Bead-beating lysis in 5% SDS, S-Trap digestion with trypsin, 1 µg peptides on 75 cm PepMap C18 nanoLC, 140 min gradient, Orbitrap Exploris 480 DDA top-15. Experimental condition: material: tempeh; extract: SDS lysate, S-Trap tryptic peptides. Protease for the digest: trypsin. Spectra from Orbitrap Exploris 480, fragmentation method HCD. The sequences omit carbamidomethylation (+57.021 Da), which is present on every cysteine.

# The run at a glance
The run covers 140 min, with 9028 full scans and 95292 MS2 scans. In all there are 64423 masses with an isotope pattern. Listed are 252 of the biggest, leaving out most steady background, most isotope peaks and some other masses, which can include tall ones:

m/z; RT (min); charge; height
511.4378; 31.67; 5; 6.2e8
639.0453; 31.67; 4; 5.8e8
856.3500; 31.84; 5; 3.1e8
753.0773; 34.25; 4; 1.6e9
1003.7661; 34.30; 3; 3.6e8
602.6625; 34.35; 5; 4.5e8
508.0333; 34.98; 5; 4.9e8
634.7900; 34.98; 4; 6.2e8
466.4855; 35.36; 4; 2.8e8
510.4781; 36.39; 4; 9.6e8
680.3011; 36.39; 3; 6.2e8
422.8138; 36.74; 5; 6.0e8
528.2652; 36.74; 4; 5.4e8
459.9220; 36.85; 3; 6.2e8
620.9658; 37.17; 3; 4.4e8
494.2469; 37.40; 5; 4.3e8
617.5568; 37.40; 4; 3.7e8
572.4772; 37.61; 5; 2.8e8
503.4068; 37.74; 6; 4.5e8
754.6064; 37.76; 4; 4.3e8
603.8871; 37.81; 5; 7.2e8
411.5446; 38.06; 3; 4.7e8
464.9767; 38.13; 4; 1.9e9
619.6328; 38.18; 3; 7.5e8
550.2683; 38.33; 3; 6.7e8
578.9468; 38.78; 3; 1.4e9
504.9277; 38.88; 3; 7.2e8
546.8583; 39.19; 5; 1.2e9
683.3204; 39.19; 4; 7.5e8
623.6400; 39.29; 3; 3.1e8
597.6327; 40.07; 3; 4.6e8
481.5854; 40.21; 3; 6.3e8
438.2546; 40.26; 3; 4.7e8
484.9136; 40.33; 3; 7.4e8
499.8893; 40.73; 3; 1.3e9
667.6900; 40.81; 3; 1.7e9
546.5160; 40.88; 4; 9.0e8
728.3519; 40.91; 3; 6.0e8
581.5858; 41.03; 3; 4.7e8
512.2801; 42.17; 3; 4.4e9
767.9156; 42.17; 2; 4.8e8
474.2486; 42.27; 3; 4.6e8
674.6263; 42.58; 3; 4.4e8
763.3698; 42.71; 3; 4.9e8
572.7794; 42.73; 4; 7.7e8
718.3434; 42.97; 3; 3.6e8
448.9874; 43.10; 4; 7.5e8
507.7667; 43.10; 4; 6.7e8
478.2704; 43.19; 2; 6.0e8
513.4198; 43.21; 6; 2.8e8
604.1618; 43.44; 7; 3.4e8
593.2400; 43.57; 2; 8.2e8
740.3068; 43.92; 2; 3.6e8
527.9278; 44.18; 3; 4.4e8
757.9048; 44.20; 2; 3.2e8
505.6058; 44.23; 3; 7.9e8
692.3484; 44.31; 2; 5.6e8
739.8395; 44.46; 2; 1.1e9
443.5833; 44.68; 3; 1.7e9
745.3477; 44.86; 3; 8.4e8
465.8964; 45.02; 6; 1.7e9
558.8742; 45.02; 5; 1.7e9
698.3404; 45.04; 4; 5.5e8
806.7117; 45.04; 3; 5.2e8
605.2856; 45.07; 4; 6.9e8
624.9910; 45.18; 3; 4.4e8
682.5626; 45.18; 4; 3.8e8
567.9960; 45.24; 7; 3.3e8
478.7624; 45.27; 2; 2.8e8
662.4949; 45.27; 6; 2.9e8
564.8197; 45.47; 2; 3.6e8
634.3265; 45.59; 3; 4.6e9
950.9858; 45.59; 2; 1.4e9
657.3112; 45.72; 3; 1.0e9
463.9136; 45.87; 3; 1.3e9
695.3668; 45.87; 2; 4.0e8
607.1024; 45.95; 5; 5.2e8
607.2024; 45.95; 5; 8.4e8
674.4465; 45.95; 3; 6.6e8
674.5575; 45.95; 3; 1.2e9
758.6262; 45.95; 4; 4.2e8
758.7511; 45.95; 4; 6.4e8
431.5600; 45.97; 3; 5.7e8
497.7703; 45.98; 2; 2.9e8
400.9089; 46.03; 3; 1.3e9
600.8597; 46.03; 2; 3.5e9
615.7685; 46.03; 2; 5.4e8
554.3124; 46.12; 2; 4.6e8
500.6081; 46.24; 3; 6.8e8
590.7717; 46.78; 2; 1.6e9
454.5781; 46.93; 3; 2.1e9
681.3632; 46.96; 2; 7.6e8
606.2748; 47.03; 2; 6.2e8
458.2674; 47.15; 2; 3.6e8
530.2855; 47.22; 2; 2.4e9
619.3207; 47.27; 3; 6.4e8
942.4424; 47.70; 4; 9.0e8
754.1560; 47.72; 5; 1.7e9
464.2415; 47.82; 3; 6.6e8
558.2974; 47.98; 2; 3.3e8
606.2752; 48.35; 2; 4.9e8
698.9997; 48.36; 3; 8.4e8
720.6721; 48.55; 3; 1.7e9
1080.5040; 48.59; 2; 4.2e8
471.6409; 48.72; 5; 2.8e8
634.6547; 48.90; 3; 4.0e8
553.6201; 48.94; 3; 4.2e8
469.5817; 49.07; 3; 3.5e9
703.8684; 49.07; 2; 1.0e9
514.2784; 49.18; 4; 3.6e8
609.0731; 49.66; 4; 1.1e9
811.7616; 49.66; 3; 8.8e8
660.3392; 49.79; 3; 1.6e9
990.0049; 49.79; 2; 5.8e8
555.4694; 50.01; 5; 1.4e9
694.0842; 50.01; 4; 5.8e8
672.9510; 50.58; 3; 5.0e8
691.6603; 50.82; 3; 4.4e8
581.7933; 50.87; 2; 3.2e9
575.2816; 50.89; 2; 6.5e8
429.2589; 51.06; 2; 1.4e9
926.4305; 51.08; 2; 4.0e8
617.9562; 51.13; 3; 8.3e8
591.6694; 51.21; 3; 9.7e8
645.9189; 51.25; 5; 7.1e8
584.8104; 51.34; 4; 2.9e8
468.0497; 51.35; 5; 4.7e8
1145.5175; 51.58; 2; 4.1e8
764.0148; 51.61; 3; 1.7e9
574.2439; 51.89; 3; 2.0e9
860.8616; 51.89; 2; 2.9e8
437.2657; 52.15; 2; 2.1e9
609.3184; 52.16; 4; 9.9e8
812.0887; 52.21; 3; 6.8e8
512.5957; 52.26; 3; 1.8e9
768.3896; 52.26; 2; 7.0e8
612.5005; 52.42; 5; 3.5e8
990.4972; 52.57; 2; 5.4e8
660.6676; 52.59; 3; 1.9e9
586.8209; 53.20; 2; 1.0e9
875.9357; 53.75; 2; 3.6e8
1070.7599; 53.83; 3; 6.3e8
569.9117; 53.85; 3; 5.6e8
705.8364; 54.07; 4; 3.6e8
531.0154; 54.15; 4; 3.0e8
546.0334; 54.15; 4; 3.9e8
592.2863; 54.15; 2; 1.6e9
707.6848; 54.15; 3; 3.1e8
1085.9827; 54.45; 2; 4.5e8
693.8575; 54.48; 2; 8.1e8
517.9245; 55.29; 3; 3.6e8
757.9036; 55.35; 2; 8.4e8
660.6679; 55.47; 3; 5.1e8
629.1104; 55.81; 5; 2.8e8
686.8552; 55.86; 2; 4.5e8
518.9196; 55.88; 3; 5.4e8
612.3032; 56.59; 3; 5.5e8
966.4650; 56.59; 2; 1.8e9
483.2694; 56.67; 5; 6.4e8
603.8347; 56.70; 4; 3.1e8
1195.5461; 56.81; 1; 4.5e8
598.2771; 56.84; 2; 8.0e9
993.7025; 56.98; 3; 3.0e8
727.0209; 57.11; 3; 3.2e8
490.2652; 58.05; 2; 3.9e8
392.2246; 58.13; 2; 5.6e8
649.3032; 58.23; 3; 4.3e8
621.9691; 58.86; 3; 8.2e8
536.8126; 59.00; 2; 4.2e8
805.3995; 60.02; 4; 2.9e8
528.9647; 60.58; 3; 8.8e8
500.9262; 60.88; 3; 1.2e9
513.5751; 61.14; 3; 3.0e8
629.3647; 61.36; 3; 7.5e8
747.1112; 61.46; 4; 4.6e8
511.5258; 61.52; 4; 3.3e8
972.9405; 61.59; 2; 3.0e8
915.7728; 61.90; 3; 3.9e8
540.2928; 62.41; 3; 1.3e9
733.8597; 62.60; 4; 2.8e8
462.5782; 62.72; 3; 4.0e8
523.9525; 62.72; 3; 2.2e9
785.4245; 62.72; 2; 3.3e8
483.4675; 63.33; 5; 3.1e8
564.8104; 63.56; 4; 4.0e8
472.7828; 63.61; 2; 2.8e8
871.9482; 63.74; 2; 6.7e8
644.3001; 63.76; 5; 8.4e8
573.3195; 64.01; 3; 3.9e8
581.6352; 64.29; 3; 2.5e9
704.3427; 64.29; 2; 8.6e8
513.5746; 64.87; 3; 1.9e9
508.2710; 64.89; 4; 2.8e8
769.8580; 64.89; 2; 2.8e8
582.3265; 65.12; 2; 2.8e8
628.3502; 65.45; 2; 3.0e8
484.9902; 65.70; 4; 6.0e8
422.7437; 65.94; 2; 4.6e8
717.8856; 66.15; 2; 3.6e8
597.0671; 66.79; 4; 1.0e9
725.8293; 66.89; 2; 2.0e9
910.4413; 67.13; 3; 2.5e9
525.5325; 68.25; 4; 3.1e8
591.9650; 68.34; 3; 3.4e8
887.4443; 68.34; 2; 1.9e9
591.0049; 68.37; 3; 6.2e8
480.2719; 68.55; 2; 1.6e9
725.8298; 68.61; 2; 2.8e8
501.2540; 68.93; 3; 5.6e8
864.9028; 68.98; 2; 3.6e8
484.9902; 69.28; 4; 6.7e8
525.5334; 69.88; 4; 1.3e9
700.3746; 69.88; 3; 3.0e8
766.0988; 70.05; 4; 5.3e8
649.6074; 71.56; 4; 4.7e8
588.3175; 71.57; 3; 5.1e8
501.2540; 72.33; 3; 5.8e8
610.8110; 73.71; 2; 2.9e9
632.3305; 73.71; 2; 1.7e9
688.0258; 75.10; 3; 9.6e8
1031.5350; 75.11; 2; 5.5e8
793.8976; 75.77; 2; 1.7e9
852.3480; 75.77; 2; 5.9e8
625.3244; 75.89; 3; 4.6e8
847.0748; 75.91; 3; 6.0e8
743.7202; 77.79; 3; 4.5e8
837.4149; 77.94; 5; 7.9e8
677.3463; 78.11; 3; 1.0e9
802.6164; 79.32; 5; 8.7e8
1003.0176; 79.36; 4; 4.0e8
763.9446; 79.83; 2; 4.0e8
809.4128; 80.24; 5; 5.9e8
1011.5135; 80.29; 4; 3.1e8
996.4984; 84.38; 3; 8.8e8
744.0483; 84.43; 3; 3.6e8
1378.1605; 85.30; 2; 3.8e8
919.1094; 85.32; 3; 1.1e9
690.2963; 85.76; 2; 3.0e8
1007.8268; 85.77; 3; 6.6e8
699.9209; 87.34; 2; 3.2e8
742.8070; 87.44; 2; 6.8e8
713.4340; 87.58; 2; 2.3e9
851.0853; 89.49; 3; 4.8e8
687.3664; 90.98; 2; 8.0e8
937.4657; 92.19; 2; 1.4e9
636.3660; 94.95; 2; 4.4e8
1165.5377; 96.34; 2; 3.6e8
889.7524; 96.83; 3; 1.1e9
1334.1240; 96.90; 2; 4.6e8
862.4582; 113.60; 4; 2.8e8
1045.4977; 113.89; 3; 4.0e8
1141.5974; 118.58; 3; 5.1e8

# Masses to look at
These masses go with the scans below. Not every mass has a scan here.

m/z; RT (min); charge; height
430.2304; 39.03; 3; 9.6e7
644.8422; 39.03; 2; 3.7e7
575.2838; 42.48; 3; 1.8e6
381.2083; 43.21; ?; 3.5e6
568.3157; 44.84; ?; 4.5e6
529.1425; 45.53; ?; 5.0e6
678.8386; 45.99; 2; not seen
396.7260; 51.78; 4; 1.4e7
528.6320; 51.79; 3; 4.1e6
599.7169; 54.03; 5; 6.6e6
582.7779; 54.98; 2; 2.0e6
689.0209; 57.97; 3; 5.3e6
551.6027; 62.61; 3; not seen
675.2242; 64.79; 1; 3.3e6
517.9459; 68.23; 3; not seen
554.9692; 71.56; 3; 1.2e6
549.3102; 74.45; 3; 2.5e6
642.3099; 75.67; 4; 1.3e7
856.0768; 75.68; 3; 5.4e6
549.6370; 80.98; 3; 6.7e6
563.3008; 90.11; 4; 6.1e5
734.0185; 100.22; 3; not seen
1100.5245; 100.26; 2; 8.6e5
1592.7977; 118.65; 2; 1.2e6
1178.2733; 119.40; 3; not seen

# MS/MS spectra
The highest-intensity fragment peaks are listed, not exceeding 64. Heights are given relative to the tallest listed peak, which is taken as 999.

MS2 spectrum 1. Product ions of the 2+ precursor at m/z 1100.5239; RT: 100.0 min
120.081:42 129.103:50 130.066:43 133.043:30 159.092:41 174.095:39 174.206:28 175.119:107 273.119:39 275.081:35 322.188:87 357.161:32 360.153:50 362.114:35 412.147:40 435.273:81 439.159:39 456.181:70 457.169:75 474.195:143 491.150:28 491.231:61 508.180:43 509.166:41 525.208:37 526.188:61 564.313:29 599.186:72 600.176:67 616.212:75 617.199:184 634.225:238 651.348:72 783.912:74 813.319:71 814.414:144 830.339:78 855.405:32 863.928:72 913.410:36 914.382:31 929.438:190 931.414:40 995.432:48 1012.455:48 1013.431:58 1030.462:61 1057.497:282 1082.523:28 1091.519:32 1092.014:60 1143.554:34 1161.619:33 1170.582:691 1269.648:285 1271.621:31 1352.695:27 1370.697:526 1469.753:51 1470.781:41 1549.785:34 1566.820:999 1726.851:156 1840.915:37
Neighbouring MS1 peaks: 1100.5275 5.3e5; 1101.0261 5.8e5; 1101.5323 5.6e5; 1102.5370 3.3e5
Suggested sequence: TGNSNCPVTVLQDYSEIFR
P(correct): 99%
Interpreted peaks: 120.081 Imm-F, 133.043 Imm-C(cam), 175.119 y1, 273.119 b3, 275.081 internal NC, 322.188 y2, 357.161 internal CPV, 360.153 b4, 362.114 internal SNC, 435.273 y3, 456.181 b5-18, 457.169 b5-17, 474.195 b5, 564.313 y4, 616.212 b6-18, 617.199 b6-17, 634.225 b6, 651.348 y5, 783.912 y13^2, 813.319 b8-17, 814.414 y6, 830.339 b8, 863.928 y14^2, 929.438 y7, 1012.455 b10-18, 1013.431 b10-17, 1030.462 b10, 1057.497 y8, 1091.519 precursor-18^2, 1092.014 precursor-17^2, 1143.554 b11, 1170.582 y9, 1269.648 y10, 1352.695 y11-18, 1370.697 y11, 1469.753 y12, 1549.785 y13-17, 1566.820 y13, 1726.851 y14

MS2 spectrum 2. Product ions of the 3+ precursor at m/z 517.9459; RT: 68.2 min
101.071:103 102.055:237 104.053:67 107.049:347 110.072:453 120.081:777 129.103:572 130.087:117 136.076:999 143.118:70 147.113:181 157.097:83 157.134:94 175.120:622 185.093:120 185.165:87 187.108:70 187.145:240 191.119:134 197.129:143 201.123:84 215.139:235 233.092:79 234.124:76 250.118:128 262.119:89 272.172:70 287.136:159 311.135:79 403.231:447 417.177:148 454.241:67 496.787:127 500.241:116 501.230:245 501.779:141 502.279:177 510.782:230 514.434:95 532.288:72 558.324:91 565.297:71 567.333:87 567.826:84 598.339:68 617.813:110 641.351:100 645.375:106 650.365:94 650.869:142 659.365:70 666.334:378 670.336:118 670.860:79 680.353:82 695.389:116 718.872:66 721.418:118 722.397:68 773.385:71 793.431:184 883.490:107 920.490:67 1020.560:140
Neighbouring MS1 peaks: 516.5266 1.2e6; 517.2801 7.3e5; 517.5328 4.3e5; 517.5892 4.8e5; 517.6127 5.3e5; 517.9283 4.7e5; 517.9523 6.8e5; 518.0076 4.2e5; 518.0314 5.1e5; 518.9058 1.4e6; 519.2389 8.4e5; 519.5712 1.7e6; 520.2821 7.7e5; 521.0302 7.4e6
Suggested sequence: no reliable match

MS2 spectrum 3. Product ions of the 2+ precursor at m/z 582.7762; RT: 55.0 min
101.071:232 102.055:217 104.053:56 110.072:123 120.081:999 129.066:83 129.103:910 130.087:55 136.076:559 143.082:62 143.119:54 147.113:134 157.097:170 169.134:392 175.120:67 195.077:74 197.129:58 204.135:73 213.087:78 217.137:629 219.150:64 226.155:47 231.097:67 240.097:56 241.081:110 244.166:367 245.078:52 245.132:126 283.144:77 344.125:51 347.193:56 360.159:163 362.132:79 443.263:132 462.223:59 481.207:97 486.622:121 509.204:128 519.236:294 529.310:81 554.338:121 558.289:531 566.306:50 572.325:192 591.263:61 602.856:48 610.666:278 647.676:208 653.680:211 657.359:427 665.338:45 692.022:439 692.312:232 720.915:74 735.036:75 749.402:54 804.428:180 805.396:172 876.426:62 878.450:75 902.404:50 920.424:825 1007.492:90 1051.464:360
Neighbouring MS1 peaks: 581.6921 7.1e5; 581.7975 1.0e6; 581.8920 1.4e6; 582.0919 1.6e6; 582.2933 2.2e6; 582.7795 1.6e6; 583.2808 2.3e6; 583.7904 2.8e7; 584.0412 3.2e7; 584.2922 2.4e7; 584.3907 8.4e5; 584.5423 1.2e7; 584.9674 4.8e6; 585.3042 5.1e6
Suggested sequence: IMDLTEDAEK
P(correct): 99%
Interpreted peaks: 102.055 Imm-E, 104.053 Imm-M, 129.103 y1-18, 130.087 y1-17, 147.113 y1, 217.137 a2, 245.132 b2, 347.193 y3, 360.159 b3, 462.223 y4, 591.263 y5, 692.312 y6, 805.396 y7, 902.404 y8-18, 920.424 y8, 1051.464 y9

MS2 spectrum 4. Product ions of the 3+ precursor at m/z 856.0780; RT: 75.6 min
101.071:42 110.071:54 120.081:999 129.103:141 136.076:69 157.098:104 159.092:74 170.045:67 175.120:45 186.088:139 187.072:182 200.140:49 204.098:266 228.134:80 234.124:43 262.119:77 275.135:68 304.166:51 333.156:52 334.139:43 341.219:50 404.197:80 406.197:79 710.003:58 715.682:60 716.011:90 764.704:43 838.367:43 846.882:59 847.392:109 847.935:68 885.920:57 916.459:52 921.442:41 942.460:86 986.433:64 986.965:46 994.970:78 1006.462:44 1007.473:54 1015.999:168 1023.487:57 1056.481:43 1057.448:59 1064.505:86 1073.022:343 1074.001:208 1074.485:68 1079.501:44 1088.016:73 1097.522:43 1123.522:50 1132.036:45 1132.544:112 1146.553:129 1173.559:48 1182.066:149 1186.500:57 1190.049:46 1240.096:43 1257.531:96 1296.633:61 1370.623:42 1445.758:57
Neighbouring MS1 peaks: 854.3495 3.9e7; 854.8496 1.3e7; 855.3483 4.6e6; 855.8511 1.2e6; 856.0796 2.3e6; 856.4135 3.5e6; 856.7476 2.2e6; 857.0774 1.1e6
Suggested sequence: VGFSTSSLHSHGVKCADLFNFANA
P(correct): 90%
Interpreted peaks: 110.071 Imm-H, 120.081 Imm-F, 129.103 a2, 157.098 b2, 186.088 y2-18, 187.072 y2-17, 204.098 y2, 234.124 internal FN-28, 262.119 internal FN, 275.135 y3, 304.166 b3, 333.156 internal NFA, 404.197 y4-18, 885.920 b17^2, 916.459 b9, 942.460 b18^2, 1007.473 b19-17^2, 1015.999 b19^2, 1064.505 b20-17^2, 1073.022 b20^2, 1079.501 y20-18^2, 1123.522 y21-17^2, 1132.036 y21^2, 1132.544 y21^2 13C, 1146.553 b21^2, 1173.559 b22-17^2, 1182.066 b22^2, 1296.633 b13

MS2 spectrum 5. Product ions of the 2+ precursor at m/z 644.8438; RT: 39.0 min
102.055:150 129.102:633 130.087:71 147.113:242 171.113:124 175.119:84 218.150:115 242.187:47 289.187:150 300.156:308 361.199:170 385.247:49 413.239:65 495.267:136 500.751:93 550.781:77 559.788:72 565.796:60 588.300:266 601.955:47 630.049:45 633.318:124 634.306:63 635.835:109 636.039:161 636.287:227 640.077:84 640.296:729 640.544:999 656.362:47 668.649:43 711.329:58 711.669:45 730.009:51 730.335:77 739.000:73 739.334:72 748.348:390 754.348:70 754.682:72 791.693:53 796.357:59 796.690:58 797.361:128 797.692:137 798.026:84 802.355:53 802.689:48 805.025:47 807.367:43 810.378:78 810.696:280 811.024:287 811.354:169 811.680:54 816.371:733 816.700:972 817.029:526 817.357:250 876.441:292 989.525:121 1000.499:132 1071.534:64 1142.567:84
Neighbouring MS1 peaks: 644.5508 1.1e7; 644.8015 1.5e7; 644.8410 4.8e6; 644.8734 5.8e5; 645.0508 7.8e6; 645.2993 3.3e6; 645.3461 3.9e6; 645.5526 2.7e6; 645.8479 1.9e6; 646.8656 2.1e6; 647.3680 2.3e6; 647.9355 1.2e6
Suggested sequence: LGELKDSAADAAK
P(correct): 99%
Interpreted peaks: 102.055 Imm-E, 129.102 y1-18, 130.087 y1-17, 147.113 y1, 171.113 b2, 218.150 y2, 289.187 y3, 300.156 b3, 385.247 a4, 413.239 b4, 495.267 y10^2, 500.751 b10^2, 550.781 y11-18^2, 559.788 y11^2, 588.300 y12^2, 633.318 y7, 635.835 precursor-18^2, 656.362 b6, 730.335 y8-18, 748.348 y8, 876.441 y9, 989.525 y10, 1000.499 b10, 1071.534 b11, 1142.567 b12

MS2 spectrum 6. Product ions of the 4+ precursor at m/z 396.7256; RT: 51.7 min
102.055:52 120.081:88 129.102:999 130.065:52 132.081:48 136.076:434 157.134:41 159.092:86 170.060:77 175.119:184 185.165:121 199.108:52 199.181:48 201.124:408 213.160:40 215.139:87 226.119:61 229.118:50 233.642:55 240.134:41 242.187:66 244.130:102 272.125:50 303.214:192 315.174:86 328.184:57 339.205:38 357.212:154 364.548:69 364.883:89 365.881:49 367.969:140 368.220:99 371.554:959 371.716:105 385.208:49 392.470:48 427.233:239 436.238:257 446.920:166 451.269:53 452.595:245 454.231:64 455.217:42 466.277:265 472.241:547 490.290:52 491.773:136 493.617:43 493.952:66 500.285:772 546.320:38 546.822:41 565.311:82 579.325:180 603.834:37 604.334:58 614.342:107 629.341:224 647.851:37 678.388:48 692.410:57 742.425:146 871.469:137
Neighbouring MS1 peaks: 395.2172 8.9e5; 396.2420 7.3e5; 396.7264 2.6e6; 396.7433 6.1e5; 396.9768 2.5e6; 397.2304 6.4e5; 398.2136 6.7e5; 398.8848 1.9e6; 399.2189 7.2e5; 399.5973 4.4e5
Suggested sequence: DLKDIKELYYKR
P(correct): 99%
Interpreted peaks: 102.055 Imm-E, 136.076 Imm-Y, 175.119 y1, 201.124 a2, 229.118 b2, 233.642 y3^2, 242.187 internal LK, 244.130 internal KD, 303.214 y2, 315.174 y4^2, 339.205 b3-18, 357.212 b3, 367.969 y11^4, 368.220 y11^4 13C, 371.554 y8^3, 371.716 y5^2, 392.470 precursor-17^4, 427.233 y6-18^2, 436.238 y6^2, 452.595 y10^3, 454.231 b4-18, 455.217 b4-17, 466.277 y3, 472.241 b4, 490.290 y11^3, 491.773 y7-17^2, 500.285 y7^2, 614.342 y9^2, 629.341 y4, 678.388 y10^2, 742.425 y5, 871.469 y6

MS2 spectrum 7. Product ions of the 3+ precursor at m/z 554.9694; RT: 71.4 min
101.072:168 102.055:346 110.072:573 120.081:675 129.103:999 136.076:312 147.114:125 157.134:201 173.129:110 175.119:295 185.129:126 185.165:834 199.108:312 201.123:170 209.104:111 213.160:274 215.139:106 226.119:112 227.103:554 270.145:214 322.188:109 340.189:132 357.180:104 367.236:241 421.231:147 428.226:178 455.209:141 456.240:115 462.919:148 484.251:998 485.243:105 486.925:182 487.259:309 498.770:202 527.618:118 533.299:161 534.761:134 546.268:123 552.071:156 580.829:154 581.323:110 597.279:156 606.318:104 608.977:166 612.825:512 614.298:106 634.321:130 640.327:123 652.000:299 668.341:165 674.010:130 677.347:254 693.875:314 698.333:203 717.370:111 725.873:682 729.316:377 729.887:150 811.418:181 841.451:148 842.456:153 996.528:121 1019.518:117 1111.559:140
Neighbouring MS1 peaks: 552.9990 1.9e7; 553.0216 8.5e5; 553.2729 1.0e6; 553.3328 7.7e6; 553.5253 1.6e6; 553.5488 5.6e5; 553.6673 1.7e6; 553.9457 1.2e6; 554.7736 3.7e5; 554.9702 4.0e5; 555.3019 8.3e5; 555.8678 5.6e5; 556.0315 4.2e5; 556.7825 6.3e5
Suggested sequence: VLPELN[Deamidated]GKLTGM[Oxidation]AFR
P(correct): 99%
Interpreted peaks: 102.055 Imm-E, 120.081 Imm-F, 175.119 y1, 185.165 a2, 213.160 b2, 322.188 y2, 340.189 internal LPE, 484.251 y13^3, 498.770 y9^2, 580.829 y11-64^2, 597.279 y5, 612.825 y11^2, 640.327 internal PELN[Deamidated]GK, 668.341 y12-18^2, 677.347 y12^2, 693.875 y13-64^2, 698.333 y6, 725.873 y13^2, 811.418 y7, 996.528 y9, 1111.559 y10

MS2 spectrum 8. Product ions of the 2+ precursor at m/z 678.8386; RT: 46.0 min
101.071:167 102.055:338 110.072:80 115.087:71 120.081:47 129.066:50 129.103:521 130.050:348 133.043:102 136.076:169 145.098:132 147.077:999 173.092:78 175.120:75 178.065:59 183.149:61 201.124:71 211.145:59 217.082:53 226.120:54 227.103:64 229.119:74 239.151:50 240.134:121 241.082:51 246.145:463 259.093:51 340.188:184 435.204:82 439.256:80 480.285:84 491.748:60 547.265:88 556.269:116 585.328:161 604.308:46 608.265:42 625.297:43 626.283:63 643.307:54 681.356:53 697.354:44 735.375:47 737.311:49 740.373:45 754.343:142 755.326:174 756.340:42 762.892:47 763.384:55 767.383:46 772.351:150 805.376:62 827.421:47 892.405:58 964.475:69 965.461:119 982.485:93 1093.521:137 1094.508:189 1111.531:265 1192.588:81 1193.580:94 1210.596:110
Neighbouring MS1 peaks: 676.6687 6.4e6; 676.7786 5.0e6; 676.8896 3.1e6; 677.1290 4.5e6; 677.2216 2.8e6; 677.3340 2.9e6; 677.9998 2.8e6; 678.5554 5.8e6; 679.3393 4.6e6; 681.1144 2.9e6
Suggested sequence: unknown

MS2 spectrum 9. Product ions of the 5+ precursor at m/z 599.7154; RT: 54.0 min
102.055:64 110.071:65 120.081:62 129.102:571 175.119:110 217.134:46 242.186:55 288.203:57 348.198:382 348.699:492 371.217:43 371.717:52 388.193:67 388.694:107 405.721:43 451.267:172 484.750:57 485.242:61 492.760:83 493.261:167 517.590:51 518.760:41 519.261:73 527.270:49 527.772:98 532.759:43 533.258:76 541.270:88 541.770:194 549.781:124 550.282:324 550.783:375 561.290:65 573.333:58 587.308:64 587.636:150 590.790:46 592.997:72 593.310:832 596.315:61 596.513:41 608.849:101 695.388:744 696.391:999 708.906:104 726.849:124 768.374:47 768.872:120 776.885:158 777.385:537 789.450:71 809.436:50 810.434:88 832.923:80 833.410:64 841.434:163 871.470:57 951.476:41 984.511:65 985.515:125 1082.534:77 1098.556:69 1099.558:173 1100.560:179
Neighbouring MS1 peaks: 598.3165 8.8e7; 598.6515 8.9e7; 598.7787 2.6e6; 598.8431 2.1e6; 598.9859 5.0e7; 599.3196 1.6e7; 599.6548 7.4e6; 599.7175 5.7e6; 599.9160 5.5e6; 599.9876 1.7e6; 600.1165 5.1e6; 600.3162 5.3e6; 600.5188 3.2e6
Suggested sequence: HQEENKGNDKPSTISLATAAIADKAVSAK
P(correct): 60%
Also possible: other (40%)
Interpreted peaks: 102.055 Imm-E, 110.071 Imm-H, 129.102 y1-18, 573.333 y12^2, 596.315 precursor-17^5, 596.513 precursor-17^5 13C, 608.849 y13^2, 708.906 y15^2, 789.450 y8, 833.410 b15^2

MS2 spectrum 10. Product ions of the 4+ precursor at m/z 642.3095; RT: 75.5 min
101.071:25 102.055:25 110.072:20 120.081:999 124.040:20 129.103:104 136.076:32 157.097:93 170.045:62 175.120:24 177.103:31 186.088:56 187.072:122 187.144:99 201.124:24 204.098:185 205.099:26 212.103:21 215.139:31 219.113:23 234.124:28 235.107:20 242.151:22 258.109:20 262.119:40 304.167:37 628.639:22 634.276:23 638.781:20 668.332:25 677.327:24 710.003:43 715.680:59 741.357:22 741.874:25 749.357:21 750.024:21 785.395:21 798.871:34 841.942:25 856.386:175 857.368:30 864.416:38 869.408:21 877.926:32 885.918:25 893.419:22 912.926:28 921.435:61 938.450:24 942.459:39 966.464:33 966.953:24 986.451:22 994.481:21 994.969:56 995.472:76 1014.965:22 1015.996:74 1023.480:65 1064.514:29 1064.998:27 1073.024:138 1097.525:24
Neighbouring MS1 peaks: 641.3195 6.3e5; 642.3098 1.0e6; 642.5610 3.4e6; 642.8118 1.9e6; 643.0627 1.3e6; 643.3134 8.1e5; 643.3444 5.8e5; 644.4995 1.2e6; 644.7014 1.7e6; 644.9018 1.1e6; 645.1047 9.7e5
Same neutral mass as scan 4, at another charge and at about the same time. The peaks in common include that scan's b2, b3, b17^2, b18^2, b19^2, b20^2 and y2.
Suggested sequence: VGFSTSSLHSHGVKCADLFNFANA
P(correct): 90%
Interpreted peaks: 110.072 Imm-H, 120.081 Imm-F, 129.103 a2, 157.097 b2, 177.103 internal GF-28, 186.088 y2-18, 187.072 y2-17, 201.124 internal SL, 204.098 y2, 205.099 internal GF, 219.113 internal FA, 234.124 internal FN-28, 235.107 internal FS, 258.109 y3-17, 262.119 internal FN, 304.167 b3, 628.639 b18^3, 715.680 b20^3, 885.918 b17^2, 893.419 y8-18, 942.459 b18^2, 994.481 y18^2, 1015.996 b19^2, 1073.024 b20^2

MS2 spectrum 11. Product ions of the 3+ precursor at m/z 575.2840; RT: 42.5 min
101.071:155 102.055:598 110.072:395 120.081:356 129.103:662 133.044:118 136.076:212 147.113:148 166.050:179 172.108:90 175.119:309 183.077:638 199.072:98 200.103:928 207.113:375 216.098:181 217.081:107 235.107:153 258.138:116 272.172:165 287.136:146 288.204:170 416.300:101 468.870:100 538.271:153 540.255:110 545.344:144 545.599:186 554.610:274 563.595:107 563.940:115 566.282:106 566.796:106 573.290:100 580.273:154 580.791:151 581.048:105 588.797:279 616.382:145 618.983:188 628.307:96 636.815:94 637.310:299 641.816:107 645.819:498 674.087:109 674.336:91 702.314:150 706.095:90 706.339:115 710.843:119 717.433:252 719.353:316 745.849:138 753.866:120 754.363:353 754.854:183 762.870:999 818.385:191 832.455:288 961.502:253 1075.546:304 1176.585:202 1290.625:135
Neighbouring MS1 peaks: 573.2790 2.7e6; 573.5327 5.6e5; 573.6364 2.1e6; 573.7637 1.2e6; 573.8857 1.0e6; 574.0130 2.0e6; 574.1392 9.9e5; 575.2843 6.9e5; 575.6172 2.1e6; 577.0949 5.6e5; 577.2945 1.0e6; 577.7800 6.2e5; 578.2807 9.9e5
Suggested sequence: AQSFNTNEDTAEKLR
P(correct): 99%
Interpreted peaks: 101.071 Imm-Q, 102.055 Imm-E, 120.081 Imm-F, 172.108 a2, 175.119 y1, 183.077 b2-17, 199.072 internal DT-18, 200.103 b2, 207.113 internal SF-28, 216.098 internal QS, 217.081 internal DT, 235.107 internal SF, 287.136 b3, 288.204 y2, 416.300 y3, 538.271 y9^2, 545.344 y4, 588.797 y10^2, 616.382 y5, 636.815 y11-18^2, 637.310 y11-17^2, 645.819 y11^2, 710.843 y12-17^2, 717.433 y6, 719.353 y12^2, 753.866 y13-18^2, 754.363 y13-17^2, 762.870 y13^2, 818.385 y14-17^2, 832.455 y7, 961.502 y8, 1075.546 y9, 1176.585 y10, 1290.625 y11

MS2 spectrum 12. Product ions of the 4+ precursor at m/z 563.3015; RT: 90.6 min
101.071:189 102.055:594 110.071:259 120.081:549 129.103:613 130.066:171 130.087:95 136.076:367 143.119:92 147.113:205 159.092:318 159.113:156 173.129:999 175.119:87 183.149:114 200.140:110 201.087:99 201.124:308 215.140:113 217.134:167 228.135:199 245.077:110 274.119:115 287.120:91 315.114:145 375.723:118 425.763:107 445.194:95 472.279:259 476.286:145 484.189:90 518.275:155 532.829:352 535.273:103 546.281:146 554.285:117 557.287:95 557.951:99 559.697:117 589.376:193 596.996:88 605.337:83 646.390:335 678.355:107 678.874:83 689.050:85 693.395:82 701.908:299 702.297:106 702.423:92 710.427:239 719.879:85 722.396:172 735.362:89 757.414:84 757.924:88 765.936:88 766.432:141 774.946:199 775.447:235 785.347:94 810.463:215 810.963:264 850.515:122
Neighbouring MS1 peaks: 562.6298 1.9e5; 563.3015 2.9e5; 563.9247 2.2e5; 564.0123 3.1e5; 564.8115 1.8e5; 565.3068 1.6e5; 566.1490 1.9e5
Suggested sequence: SLEDWAEQNILTHLKPVEK
P(correct): 99%
Interpreted peaks: 101.071 Imm-Q, 102.055 Imm-E, 110.071 Imm-H, 129.103 y1-18, 130.066 y2-17^2, 130.087 y1-17, 147.113 y1, 159.092 Imm-W, 173.129 a2, 200.140 internal NI-28, 201.087 internal AE, 201.124 b2, 215.140 internal LT, 228.135 internal NI, 245.077 internal ED, 425.763 y7^2, 445.194 b4, 472.279 y4, 476.286 y8^2, 532.829 y9^2, 589.376 y10^2, 646.390 y11^2, 701.908 y12-17^2, 710.427 y12^2, 765.936 y13-18^2, 766.432 y13-17^2, 774.946 y13^2, 775.447 y13^2 13C, 810.463 y14^2, 810.963 y14^2 13C, 850.515 y7

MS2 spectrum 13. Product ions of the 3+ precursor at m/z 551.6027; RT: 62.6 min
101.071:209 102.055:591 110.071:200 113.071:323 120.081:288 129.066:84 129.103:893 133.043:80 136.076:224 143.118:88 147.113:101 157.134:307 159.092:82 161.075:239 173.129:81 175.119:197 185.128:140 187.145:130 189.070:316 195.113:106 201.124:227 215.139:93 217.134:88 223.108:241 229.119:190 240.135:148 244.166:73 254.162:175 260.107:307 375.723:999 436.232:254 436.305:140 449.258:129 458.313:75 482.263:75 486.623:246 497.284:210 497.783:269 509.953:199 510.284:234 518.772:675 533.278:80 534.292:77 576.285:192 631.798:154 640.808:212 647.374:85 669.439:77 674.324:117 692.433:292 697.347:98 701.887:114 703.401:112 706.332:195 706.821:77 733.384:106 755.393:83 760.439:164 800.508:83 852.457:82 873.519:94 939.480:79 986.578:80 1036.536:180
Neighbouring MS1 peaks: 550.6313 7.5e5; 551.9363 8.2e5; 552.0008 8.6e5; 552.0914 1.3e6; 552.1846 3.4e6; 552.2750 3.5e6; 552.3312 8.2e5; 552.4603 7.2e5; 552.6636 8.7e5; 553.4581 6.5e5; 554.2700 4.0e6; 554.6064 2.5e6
Suggested sequence: GMAIEDPSCPHGIRL
P(correct): 99%
Interpreted peaks: 102.055 Imm-E, 110.071 Imm-H, 133.043 Imm-C(cam), 161.075 a2, 189.070 b2, 260.107 b3, 458.313 y4, 518.772 y9^2, 576.285 y10^2, 631.798 y11-18^2, 640.808 y11^2, 692.433 y6, 697.347 y12^2, 852.457 y7, 939.480 y8, 1036.536 y9

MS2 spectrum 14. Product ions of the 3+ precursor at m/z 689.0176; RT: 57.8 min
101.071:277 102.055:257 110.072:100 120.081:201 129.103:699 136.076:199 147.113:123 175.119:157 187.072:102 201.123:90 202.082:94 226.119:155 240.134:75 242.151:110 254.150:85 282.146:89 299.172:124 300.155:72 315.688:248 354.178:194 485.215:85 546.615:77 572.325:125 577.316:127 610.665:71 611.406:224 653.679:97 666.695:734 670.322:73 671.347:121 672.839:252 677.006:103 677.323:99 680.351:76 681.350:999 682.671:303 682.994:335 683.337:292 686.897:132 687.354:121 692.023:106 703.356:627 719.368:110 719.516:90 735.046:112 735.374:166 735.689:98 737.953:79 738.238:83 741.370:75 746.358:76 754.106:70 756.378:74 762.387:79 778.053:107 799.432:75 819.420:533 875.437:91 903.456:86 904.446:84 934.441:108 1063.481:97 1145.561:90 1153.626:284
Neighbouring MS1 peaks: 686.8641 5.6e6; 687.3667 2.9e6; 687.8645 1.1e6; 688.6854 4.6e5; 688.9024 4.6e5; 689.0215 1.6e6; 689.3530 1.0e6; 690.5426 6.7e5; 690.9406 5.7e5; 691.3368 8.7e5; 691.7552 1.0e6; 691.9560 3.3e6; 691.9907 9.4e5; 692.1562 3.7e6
Suggested sequence: EGLQPQQMPASVHSSLVEK
P(correct): 90%
Interpreted peaks: 101.071 Imm-Q, 102.055 a1, 110.072 Imm-H, 129.103 y1-18, 147.113 y1, 187.072 b2, 282.146 b3-18, 300.155 b3, 577.316 y11^2, 683.337 precursor-17^3, 762.387 y14-17^2, 799.432 y7, 819.420 y15^2, 1063.481 b10-17, 1153.626 y11

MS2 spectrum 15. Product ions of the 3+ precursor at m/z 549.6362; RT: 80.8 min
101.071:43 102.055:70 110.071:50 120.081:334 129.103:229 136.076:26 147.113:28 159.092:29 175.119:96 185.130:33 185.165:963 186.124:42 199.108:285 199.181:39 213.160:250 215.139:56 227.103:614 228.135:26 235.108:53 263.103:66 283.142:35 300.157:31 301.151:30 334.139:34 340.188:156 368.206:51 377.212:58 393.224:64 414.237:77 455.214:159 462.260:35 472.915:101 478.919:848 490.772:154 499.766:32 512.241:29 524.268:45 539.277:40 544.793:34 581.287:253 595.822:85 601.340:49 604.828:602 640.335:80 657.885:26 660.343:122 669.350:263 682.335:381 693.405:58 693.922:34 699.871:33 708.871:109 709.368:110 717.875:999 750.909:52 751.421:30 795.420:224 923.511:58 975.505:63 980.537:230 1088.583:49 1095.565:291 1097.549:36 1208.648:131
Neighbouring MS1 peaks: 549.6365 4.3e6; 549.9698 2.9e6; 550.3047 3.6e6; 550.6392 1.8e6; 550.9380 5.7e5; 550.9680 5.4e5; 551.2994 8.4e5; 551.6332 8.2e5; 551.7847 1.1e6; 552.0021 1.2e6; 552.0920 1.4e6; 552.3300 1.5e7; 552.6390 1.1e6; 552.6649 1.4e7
Against scan 7, the neutral mass is about 16.00 Da lighter. Shared peaks include scan 7's b2 and y1. Moved by the same mass, divided by the ion's charge: that scan's y5 to 581.287, y6 to 682.335, y7 to 795.420, y9 to 980.537, y9^2 to 490.772.
Suggested sequence: VLPELN[Deamidated]GKLTGMAFR
P(correct): 99%
Interpreted peaks: 102.055 Imm-E, 120.081 Imm-F, 175.119 y1, 185.165 a2, 186.124 internal GK, 199.108 internal PE-28, 213.160 b2, 215.139 internal LT, 227.103 internal PE, 301.151 internal N[Deamidated]GK, 340.188 internal LPE, 393.224 y3, 414.237 internal LN[Deamidated]GK, 455.214 internal PELN[Deamidated], 462.260 y8^2, 478.919 y13^3, 490.772 y9^2, 524.268 y4, 539.277 y10-18^2, 581.287 y5, 595.822 y11-18^2, 604.828 y11^2, 640.335 internal PELN[Deamidated]GK, 660.343 y12-18^2, 669.350 y12^2, 682.335 y6, 708.871 y13-18^2, 709.368 y13-17^2, 717.875 y13^2, 795.420 y7, 923.511 y8, 980.537 y9, 1095.565 y10, 1208.648 y11

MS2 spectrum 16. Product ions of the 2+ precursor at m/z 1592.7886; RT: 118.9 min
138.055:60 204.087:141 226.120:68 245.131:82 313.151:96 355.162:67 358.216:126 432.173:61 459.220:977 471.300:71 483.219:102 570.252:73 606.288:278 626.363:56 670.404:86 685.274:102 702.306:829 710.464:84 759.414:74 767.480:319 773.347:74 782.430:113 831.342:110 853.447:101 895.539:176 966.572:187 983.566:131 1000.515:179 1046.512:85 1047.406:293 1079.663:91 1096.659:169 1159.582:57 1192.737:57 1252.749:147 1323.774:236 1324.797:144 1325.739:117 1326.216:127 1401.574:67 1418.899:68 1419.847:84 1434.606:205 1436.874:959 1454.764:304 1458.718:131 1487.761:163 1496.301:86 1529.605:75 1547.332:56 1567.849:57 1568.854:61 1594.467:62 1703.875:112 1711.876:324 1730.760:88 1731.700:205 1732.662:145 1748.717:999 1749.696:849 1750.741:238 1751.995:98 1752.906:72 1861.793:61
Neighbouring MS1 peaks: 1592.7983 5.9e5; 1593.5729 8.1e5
Suggested sequence: MIIIAQGKGALGVAIPGCPETFEEPQEQSN
P(correct): 90%
Interpreted peaks: 245.131 b2, 355.162 internal EPQ, 358.216 b3, 471.300 b4, 483.219 internal PQEQ, 570.252 internal PQEQS, 670.404 b6, 685.274 y6-17, 702.306 y6, 831.342 y7, 983.566 b10, 1096.659 b11, 1252.749 b13, 1323.774 b14, 1419.847 b15-17, 1434.606 y12, 1436.874 b15, 1731.700 y15-17, 1748.717 y15, 1861.793 y16

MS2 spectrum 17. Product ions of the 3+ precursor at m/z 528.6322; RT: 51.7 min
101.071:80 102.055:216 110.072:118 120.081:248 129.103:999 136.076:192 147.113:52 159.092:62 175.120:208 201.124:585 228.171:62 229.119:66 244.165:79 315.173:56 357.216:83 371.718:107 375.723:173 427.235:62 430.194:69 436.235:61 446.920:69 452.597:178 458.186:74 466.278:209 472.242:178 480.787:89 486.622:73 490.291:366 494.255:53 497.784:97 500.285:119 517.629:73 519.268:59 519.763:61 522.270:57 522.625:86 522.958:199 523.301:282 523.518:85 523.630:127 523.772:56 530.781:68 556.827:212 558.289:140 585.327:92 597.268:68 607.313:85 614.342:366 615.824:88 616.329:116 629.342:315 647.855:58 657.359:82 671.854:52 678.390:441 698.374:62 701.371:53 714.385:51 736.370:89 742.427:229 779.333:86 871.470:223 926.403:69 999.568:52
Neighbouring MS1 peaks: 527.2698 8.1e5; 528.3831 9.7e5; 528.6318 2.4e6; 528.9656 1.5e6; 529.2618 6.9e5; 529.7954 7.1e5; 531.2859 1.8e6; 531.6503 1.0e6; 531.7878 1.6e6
Same neutral mass as scan 6, in a different charge state and at about the same time. Shared peaks include that scan's y5^2, y6, y6^2, y7^2, y9^2, y10^2, y10^3 and y11^3.
Suggested sequence: DLKDIKELYYKR
P(correct): 99%
Interpreted peaks: 102.055 Imm-E, 136.076 Imm-Y, 175.120 y1, 201.124 a2, 229.119 b2, 315.173 y4^2, 357.216 b3, 371.718 y5^2, 427.235 y6-18^2, 436.235 y6^2, 452.597 y10^3, 466.278 y3, 472.242 b4, 490.291 y11^3, 500.285 y7^2, 522.625 precursor-18^3, 522.958 precursor-17^3, 556.827 y8^2, 585.327 b5, 614.342 y9^2, 629.342 y4, 678.390 y10^2, 742.427 y5, 871.470 y6, 999.568 y7

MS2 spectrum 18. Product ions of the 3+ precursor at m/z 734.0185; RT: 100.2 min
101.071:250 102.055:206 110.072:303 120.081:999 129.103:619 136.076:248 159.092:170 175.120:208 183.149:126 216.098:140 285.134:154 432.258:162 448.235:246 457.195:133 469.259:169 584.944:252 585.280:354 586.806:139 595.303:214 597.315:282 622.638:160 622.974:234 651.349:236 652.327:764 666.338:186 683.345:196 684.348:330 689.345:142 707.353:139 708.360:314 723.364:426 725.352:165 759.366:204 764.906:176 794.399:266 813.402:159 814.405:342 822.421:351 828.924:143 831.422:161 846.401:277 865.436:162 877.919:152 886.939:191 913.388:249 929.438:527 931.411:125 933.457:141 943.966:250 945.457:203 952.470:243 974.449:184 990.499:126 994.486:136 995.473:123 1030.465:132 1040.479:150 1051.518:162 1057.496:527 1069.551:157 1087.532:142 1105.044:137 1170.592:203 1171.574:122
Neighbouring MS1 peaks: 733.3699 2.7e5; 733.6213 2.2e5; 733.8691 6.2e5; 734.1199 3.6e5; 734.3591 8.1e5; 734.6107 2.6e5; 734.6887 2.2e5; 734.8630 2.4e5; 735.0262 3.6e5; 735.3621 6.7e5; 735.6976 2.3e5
The same neutral mass as scan 1, at another charge and at about the same time. Recurring here: that scan's b10, y1, y5, y6, y7, y8 and y9.
Suggested sequence: TGNSNCPVTVLQDYSEIFR
P(correct): 90%
Interpreted peaks: 101.071 Imm-Q, 102.055 Imm-E, 120.081 Imm-F, 136.076 Imm-Y, 175.120 y1, 651.349 y5, 814.405 y6, 913.388 b9-18, 929.438 y7, 1030.465 b10, 1040.479 y8-17, 1057.496 y8, 1170.592 y9
Apparently also in the isolation window: HFLAQSFNTNEDIAEKLQSPDDERK (4+, m/z 733.86): 285.134 b2, 432.258 y3, 469.259 b4, 597.315 b5, 684.348 b6, 759.366 y6, 831.422 b7, 846.401 y7, 945.457 b8

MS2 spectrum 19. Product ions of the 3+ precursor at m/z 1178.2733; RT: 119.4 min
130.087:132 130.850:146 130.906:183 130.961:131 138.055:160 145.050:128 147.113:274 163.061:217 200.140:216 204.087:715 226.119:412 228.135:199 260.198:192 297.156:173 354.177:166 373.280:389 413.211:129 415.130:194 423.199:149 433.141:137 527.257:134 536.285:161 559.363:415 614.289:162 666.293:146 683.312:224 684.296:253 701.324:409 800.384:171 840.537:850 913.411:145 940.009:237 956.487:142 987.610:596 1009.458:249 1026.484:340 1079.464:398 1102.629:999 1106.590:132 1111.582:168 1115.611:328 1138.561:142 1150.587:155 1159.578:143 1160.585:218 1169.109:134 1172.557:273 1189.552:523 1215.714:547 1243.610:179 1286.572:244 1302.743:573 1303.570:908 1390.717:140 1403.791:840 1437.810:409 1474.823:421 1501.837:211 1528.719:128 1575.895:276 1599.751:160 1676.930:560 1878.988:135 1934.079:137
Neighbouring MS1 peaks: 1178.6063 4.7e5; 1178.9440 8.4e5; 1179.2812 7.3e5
Suggested sequence: NIGQNSSPDIYNPQAGSITTATSLDFPALWLLK
P(correct): 99%
Interpreted peaks: 130.087 y1-17, 147.113 y1, 200.140 a2, 226.119 internal PQ, 228.135 b2, 260.198 y2, 297.156 internal PQA, 354.177 internal PQAG, 373.280 y3, 413.211 b4, 527.257 b5, 559.363 y4, 614.289 b6, 683.312 b7-18, 684.296 b7-17, 701.324 b7, 840.537 y7, 913.411 b9, 987.610 y8, 1009.458 b10-17, 1026.484 b10, 1102.629 y9, 1106.590 y21-18^2, 1115.611 y21^2, 1189.552 b11, 1215.714 y10, 1286.572 b12-17, 1302.743 y11, 1303.570 b12, 1403.791 y12, 1474.823 y13, 1528.719 b14, 1575.895 y14, 1599.751 b15, 1676.930 y15, 1934.079 y18

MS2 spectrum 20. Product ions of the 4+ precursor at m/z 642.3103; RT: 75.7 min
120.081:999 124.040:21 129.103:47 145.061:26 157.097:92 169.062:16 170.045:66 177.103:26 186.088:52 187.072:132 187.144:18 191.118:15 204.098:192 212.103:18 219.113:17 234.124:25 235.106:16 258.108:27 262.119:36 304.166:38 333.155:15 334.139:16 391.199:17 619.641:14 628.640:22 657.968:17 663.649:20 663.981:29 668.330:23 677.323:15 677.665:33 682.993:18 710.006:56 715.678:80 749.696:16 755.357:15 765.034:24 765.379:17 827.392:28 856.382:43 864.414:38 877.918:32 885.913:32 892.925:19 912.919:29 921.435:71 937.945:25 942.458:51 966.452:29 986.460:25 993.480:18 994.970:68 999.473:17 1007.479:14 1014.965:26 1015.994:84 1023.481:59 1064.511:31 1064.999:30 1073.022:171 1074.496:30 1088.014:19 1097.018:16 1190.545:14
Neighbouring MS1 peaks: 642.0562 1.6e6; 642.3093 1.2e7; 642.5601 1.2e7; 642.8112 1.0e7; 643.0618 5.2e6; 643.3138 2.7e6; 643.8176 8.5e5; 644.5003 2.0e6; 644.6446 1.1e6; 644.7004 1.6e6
The same neutral mass as scan 4, at another charge and at about the same time. Recurring here: that scan's b2, b3, b17^2, b18^2, b19^2, b20^2 and y2.
Suggested sequence: VGFSTSSLHSHGVKCADLFNFANA
P(correct): 90%
Interpreted peaks: 120.081 Imm-F, 129.103 a2, 157.097 b2, 186.088 y2-18, 187.072 y2-17, 191.118 internal FA-28, 204.098 y2, 219.113 internal FA, 234.124 internal FN-28, 235.106 internal FS, 258.108 y3-17, 262.119 internal FN, 304.166 b3, 333.155 internal NFA, 391.199 b4, 628.640 b18^3, 677.665 b19^3, 715.678 b20^3, 885.913 b17^2, 942.458 b18^2, 1007.479 b19-17^2, 1015.994 b19^2, 1064.511 b20-17^2, 1073.022 b20^2

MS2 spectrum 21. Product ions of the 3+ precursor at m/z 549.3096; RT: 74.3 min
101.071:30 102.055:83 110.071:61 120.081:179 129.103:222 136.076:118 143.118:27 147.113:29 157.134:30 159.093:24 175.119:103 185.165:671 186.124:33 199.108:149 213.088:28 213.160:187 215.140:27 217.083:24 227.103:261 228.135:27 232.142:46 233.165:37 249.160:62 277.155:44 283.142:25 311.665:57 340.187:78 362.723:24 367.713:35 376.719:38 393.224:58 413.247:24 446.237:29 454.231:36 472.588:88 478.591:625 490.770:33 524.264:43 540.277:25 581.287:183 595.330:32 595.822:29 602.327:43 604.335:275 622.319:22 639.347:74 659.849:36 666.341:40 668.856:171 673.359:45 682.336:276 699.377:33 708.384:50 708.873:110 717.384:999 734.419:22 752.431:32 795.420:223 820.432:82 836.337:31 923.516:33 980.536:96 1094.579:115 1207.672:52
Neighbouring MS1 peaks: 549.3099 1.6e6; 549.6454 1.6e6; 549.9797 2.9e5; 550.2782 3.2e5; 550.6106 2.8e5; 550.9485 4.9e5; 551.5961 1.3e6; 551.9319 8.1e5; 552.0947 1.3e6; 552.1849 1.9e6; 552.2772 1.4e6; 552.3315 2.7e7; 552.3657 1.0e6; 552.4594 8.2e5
Against scan 15, the neutral mass is about 0.98 Da lighter. Recurring here: that scan's y3, y4, y5, y6, y7, y8, y9 and y9^2. Shifted by that mass, divided by the ion's charge: scan 15's y10 to 1094.579, y11 to 1207.672, y11^2 to 604.335, y12^2 to 668.856, y13^2 to 717.384.
Suggested sequence: VLPELNGKLTGMAFR
P(correct): 99%
Interpreted peaks: 102.055 Imm-E, 120.081 Imm-F, 175.119 y1, 185.165 a2, 186.124 internal GK, 199.108 internal PE-28, 213.160 b2, 215.140 internal LT, 227.103 internal PE, 228.135 internal LN, 340.187 internal LPE, 393.224 y3, 446.237 y12^3, 454.231 internal PELN, 478.591 y13^3, 490.770 y9^2, 524.264 y4, 581.287 y5, 595.330 y11-18^2, 595.822 y11-17^2, 604.335 y11^2, 639.347 internal PELNGK, 659.849 y12-18^2, 668.856 y12^2, 682.336 y6, 708.384 y13-18^2, 708.873 y13-17^2, 717.384 y13^2, 795.420 y7, 923.516 y8, 980.536 y9, 1094.579 y10, 1207.672 y11

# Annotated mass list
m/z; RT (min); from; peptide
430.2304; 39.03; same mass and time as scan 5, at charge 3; LGELKDSAADAAK
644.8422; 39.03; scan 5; LGELKDSAADAAK
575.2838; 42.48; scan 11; AQSFNTNEDTAEKLR
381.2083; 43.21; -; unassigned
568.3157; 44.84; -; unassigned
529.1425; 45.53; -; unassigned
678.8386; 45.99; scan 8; unassigned
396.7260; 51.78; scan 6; DLKDIKELYYKR
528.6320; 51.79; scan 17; DLKDIKELYYKR
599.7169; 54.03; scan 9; HQEENKGNDKPSTISLATAAIADKAVSAK (uncertain)
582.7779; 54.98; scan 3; IMDLTEDAEK
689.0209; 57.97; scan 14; EGLQPQQMPASVHSSLVEK
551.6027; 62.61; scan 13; GMAIEDPSCPHGIRL
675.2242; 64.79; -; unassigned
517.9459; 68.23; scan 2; unassigned
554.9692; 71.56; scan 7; VLPELN[Deamidated]GKLTGM[Oxidation]AFR
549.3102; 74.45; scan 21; VLPELNGKLTGMAFR
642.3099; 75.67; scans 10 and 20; VGFSTSSLHSHGVKCADLFNFANA
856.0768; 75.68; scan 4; VGFSTSSLHSHGVKCADLFNFANA
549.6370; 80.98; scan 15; VLPELN[Deamidated]GKLTGMAFR
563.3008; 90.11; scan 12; SLEDWAEQNILTHLKPVEK
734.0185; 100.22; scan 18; TGNSNCPVTVLQDYSEIFR
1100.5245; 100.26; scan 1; TGNSNCPVTVLQDYSEIFR
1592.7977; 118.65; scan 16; MIIIAQGKGALGVAIPGCPETFEEPQEQSN
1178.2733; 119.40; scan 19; NIGQNSSPDIYNPQAGSITTATSLDFPALWLLK